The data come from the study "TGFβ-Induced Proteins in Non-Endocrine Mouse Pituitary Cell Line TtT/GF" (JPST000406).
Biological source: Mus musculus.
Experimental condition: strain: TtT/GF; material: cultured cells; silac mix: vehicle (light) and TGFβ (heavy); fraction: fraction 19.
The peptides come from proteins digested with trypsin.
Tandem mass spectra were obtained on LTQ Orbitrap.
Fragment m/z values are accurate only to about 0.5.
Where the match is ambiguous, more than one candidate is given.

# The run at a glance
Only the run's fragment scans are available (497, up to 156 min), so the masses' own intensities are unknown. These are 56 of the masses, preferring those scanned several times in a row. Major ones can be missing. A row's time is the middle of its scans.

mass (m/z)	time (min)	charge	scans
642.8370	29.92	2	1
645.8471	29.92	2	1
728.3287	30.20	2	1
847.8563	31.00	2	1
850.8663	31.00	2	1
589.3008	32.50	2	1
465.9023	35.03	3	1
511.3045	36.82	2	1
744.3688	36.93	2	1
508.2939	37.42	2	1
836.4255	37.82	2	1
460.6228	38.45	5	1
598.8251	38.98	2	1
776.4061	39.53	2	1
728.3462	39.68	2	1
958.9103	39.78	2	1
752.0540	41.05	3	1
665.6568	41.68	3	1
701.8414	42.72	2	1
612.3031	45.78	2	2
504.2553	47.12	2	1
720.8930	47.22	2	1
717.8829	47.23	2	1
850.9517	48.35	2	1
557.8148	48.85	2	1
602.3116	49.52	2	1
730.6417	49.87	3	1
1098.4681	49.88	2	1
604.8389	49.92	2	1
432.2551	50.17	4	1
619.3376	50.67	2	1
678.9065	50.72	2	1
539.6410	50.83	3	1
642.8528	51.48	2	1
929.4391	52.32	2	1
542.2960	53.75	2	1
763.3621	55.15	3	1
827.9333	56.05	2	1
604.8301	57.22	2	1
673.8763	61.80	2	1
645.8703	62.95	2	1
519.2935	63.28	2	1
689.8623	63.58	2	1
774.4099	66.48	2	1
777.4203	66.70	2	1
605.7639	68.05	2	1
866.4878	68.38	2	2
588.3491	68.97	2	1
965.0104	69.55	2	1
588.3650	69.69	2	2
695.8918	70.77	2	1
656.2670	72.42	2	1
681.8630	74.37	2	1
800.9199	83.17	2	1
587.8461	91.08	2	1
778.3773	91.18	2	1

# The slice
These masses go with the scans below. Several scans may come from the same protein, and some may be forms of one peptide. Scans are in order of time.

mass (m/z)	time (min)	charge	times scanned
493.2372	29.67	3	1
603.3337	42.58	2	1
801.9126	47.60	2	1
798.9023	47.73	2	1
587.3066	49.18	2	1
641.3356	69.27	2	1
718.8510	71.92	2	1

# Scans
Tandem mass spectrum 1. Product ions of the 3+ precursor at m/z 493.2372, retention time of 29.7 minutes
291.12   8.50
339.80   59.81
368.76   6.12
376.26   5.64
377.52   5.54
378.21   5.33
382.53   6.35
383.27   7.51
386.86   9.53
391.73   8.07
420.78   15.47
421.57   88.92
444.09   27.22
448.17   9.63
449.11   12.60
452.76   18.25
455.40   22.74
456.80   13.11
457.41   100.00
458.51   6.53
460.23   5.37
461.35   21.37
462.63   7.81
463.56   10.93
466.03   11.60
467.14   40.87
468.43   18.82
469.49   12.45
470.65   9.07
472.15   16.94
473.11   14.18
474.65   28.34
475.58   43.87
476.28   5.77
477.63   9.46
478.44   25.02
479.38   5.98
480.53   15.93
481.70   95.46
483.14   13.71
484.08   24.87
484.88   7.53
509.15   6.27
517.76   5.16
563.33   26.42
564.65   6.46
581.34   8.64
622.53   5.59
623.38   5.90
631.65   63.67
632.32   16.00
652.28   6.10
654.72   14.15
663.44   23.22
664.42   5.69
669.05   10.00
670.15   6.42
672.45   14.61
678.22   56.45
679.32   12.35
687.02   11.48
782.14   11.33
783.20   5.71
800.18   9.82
Annotated peaks: 444.09 y3 +YQK[Label:13C(6)] | 581.34 y4 +H | 678.22 y5 +P | 631.65 y10++ | 421.57 y10+++ | 449.11 b8++ | 517.76 b9++ +H | 663.44 b11++ +YQ | 563.33 y9++ or y4-H2O | 679.32 y5 13C
Match: NTHC[Carbamidomethyl]SSLPHYQK[Label:13C(6)]
ID confidence: very strong, 99%

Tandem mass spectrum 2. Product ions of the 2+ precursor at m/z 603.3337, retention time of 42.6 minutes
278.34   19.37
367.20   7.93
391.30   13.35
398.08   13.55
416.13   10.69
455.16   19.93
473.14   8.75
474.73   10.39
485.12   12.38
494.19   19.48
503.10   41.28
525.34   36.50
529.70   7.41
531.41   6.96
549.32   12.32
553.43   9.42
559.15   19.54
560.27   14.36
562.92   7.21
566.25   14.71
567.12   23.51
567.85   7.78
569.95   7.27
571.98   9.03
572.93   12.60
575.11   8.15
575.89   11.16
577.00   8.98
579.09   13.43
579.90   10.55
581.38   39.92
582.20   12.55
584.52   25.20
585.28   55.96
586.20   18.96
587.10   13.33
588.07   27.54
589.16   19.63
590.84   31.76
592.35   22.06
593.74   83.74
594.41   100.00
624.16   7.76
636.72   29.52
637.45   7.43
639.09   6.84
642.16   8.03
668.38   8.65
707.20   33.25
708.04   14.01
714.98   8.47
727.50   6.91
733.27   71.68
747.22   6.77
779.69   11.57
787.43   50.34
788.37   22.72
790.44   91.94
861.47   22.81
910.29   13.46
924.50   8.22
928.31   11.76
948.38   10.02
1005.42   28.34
Annotated peaks: 278.34 y2 +PR[Label:13C(6)] | 391.30 y3 +L | 549.32 y5 +GT | 733.27 y7 +PS | 367.20 y7++ | 790.44 y8 +G | 861.47 y9 +A | 948.38 y10 +S | 474.73 y10++ | 1005.42 y11 +G | 503.10 y11++ | 416.13 b5 | 473.14 b6 +G | 928.31 b11 | 531.41 y5-H2O | 398.08 b5-H2O | 455.16 b6-H2O | 594.41 parent-H2O++
Match: SLGSAGPSGTLPR[Label:13C(6)]
ID confidence: very strong, 99%

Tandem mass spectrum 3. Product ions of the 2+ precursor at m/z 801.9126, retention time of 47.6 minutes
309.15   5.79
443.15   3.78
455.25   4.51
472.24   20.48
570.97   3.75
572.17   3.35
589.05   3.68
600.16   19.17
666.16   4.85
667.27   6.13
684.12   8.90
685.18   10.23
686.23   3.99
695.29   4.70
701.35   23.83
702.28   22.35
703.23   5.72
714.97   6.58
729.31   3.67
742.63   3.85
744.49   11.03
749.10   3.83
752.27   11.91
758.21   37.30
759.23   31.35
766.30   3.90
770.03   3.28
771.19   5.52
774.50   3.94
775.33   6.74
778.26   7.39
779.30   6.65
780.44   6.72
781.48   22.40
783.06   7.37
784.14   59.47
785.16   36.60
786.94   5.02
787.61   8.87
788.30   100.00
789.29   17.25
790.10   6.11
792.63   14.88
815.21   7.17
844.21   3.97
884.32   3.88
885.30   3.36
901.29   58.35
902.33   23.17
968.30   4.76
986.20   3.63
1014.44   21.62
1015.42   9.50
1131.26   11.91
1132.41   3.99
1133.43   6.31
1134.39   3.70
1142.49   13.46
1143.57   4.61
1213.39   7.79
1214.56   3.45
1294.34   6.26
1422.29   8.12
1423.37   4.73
Annotated peaks: 309.15 y2 +QR[Label:13C(6)] | 472.24 y3 +Y | 600.16 y4 +Q | 701.35 y5 +T | 788.30 y6 +S | 901.29 y7 +L | 1014.44 y8 +I | 1142.49 y9 +Q | 1213.39 y10 +A | 714.97 y12++ +SQ | 758.21 y13++ +S | 589.05 b6 | 815.21 b8 +IL | 1131.26 b11 +STQ | 1294.34 b12 +Y | 455.25 y3-NH3 | 771.19 y6-NH3 | 443.15 b5-H2O | 685.18 b7-NH3 | 684.12 b7-H2O or y5-NH3 | 792.63 parent-H2O++ | 686.23 b7-NH3 13C | 789.29 y6 13C | 1015.42 y8 13C | 1132.41 b11 13C | 1143.57 y9 13C | 1214.56 y10 13C
Match: SSSQAQILSTQYQR[Label:13C(6)]
ID confidence: very strong, 99%

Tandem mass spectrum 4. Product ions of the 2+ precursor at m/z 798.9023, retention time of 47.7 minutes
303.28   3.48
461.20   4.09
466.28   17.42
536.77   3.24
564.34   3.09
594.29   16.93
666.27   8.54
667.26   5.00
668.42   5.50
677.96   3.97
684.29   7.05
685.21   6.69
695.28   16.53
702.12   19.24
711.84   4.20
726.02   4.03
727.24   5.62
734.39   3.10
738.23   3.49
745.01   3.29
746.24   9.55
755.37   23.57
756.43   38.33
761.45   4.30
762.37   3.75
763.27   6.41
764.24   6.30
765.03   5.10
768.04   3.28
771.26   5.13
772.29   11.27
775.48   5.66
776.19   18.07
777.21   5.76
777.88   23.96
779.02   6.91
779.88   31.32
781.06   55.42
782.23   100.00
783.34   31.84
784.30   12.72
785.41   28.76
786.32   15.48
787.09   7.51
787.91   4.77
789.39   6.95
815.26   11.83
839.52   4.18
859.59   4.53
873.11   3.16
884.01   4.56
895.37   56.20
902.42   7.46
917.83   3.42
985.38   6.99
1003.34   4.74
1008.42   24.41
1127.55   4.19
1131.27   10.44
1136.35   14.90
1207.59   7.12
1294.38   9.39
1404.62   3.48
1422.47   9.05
Against scan 3, the neutral mass is about 6.02 Da lighter. Shared peaks include that scan's b8, b11 and b12. Moved by the same mass: scan 3's y3 to 466.28, y4 to 594.29, y5 to 695.28, y6 to 782.23, y7 to 895.37.
Annotated peaks: 466.28 y3 +YQR | 594.29 y4 +Q | 695.28 y5 +T | 782.23 y6 +S | 895.37 y7 +L | 1008.42 y8 +I | 1136.35 y9 +Q | 1207.59 y10 +A | 668.42 y11++ +Q | 755.37 y13++ +SS | 461.20 b5 | 702.12 b7 +QI | 815.26 b8 +L | 902.42 b9 +S | 1003.34 b10 +T | 1131.27 b11 +Q | 1294.38 b12 +Y | 746.24 y13-H2O++ | 684.29 b7-H2O | 985.38 b10-H2O | 1422.47 b13 or y12 | 783.34 y6 13C
Match: SSSQAQILSTQYQR
ID confidence: very strong, 99%

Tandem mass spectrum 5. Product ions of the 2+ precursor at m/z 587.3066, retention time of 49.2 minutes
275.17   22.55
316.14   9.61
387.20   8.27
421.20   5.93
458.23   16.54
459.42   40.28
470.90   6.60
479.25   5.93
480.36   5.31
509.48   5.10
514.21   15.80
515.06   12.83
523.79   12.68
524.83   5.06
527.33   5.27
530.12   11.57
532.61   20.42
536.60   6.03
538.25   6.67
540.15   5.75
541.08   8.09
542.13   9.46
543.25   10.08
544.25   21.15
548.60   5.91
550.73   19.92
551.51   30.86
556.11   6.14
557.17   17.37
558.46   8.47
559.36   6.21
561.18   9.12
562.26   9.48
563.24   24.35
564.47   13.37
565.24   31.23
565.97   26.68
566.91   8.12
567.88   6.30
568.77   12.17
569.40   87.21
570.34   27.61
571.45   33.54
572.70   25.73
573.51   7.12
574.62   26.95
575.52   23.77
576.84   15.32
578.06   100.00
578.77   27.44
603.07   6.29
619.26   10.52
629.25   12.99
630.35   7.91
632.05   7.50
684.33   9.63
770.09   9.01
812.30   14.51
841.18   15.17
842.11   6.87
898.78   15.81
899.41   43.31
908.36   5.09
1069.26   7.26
Annotated peaks: 316.14 y2 +YK[Label:13C(6)] | 387.20 y3 +A | 458.23 y4 +A | 571.45 y5 +I | 684.33 y6 +L | 812.30 y7 +Q | 899.41 y8 +S | 275.17 b2 +NC[Carbamidomethyl] | 603.07 b5 +SQL | 578.06 parent-H2O++
Match: NC[Carbamidomethyl]SQLIAAYK[Label:13C(6)]
ID confidence: very strong, 99%

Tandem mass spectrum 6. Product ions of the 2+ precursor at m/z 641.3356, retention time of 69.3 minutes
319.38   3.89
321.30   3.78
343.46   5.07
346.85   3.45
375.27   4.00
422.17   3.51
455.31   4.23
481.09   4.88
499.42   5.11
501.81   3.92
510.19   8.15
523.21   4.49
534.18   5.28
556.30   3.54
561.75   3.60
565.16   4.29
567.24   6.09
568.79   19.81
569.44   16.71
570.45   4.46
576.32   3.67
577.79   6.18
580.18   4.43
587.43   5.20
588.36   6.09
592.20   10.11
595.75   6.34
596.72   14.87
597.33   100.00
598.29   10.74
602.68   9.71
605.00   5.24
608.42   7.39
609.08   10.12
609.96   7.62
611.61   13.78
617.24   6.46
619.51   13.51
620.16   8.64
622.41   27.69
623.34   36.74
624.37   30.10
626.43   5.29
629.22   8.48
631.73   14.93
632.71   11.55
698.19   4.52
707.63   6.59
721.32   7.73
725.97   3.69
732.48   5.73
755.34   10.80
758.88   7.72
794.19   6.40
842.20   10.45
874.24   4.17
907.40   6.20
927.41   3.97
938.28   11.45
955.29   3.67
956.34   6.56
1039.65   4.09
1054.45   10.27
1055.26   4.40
Annotated peaks: -
Match: none found

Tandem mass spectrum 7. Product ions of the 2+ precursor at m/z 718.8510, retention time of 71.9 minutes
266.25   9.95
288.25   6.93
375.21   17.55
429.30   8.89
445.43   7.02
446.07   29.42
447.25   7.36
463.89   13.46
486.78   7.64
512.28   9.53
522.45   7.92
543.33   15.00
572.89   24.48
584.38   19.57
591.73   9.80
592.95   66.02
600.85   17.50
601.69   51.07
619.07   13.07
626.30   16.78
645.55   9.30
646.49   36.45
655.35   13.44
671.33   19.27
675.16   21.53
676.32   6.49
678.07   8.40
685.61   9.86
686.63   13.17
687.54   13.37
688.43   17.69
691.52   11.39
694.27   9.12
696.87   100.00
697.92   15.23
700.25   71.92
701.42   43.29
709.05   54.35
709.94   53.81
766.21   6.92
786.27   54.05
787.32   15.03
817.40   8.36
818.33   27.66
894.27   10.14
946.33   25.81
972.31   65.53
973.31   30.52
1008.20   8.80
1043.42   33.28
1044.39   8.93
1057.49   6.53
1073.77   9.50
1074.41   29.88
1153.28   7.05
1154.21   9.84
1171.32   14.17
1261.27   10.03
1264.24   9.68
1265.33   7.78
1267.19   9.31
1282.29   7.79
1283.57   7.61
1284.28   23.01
Annotated peaks: 266.25 y2 +LK[Label:13C(6)] | 429.30 y3 +Y | 543.33 y4 +N | 671.33 y5 +Q | 818.33 y6 +M[Oxidation] | 946.33 y7 +Q | 1074.41 y8 +Q | 601.69 y9++ +Q | 675.16 y10++ +F | 619.07 b5 | 766.21 b6 +M[Oxidation] | 894.27 b7 +Q | 1008.20 b8 +N | 1171.32 b9 +Y | 1057.49 y8-NH3 | 1153.28 b9-H2O
Match: SFQQQM[Oxidation]QNYLK[Label:13C(6)]
ID confidence: very strong, 99%

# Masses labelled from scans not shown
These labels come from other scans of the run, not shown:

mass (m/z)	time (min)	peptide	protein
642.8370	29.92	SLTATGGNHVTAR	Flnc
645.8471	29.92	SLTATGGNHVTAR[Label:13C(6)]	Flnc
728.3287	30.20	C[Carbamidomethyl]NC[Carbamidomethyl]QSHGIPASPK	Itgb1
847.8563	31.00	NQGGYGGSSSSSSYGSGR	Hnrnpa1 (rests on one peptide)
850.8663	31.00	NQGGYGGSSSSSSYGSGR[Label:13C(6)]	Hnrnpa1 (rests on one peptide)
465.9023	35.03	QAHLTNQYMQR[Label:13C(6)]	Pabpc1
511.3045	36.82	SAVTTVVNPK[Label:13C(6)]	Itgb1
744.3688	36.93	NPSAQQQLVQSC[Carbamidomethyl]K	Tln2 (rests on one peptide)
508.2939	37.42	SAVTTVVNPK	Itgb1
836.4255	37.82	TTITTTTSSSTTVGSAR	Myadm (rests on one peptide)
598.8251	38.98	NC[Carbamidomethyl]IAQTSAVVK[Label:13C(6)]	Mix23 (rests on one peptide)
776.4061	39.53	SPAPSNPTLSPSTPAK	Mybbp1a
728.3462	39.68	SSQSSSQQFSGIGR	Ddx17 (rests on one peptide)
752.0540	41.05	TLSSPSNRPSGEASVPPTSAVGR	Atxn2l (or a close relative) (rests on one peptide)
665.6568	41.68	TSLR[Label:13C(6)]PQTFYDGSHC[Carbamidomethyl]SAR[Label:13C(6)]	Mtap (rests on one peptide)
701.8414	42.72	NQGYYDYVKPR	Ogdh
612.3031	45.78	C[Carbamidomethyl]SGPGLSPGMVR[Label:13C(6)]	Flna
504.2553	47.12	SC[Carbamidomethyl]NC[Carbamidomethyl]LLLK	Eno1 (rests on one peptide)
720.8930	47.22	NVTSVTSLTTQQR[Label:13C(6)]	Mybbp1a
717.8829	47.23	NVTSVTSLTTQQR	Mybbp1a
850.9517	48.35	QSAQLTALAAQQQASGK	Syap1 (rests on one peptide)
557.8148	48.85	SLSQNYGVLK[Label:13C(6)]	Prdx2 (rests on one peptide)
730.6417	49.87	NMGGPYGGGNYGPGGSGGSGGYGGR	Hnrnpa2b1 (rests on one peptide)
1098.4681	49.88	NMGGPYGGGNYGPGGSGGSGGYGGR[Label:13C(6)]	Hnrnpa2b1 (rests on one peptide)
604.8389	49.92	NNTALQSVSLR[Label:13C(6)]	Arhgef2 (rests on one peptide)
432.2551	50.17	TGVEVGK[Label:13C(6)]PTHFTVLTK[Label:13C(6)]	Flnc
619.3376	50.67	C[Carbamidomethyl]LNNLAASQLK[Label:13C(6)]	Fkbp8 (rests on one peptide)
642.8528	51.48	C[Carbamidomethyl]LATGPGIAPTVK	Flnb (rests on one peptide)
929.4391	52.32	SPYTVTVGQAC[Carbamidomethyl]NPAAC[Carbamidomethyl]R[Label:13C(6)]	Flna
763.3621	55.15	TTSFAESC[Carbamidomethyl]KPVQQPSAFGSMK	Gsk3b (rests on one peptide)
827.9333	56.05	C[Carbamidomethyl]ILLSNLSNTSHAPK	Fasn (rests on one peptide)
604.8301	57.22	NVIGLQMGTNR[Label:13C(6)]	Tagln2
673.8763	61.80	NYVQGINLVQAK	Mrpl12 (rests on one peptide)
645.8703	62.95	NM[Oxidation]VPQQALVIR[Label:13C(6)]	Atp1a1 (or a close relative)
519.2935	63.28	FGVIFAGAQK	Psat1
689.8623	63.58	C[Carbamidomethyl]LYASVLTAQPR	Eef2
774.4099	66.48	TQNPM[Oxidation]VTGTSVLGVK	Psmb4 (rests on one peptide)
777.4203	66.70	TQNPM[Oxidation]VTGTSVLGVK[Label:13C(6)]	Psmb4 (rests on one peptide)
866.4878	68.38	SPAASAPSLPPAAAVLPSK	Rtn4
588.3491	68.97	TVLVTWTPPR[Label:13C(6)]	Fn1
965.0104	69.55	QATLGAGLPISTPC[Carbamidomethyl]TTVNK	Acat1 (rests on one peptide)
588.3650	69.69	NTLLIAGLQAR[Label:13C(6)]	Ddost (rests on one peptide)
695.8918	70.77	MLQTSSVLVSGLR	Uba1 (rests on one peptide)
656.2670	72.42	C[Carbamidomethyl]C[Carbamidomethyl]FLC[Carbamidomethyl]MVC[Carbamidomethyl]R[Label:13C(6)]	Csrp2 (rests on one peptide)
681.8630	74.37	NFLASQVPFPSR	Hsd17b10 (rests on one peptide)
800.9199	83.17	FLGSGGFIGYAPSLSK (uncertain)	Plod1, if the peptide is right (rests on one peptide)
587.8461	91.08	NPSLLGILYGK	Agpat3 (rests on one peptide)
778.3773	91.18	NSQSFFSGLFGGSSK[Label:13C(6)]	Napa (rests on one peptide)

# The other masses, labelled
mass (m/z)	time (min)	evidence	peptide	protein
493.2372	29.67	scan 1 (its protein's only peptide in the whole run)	NTHC[Carbamidomethyl]SSLPHYQK[Label:13C(6)]	Matr3 (rests on one peptide)
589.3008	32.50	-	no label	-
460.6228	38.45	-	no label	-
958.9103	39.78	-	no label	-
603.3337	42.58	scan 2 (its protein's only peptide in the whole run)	SLGSAGPSGTLPR[Label:13C(6)]	Ppp1r13l (rests on one peptide)
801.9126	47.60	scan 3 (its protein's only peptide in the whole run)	SSSQAQILSTQYQR[Label:13C(6)]	Golgb1 (rests on one peptide)
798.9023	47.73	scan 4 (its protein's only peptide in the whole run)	SSSQAQILSTQYQR	Golgb1 (rests on one peptide)
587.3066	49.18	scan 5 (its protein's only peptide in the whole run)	NC[Carbamidomethyl]SQLIAAYK[Label:13C(6)]	Hectd1 (rests on one peptide)
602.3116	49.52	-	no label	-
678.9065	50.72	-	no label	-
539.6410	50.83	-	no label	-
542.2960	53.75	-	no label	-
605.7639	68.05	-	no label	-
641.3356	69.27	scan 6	no label	-
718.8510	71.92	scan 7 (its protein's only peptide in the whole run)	SFQQQM[Oxidation]QNYLK[Label:13C(6)]	Cd63 (rests on one peptide)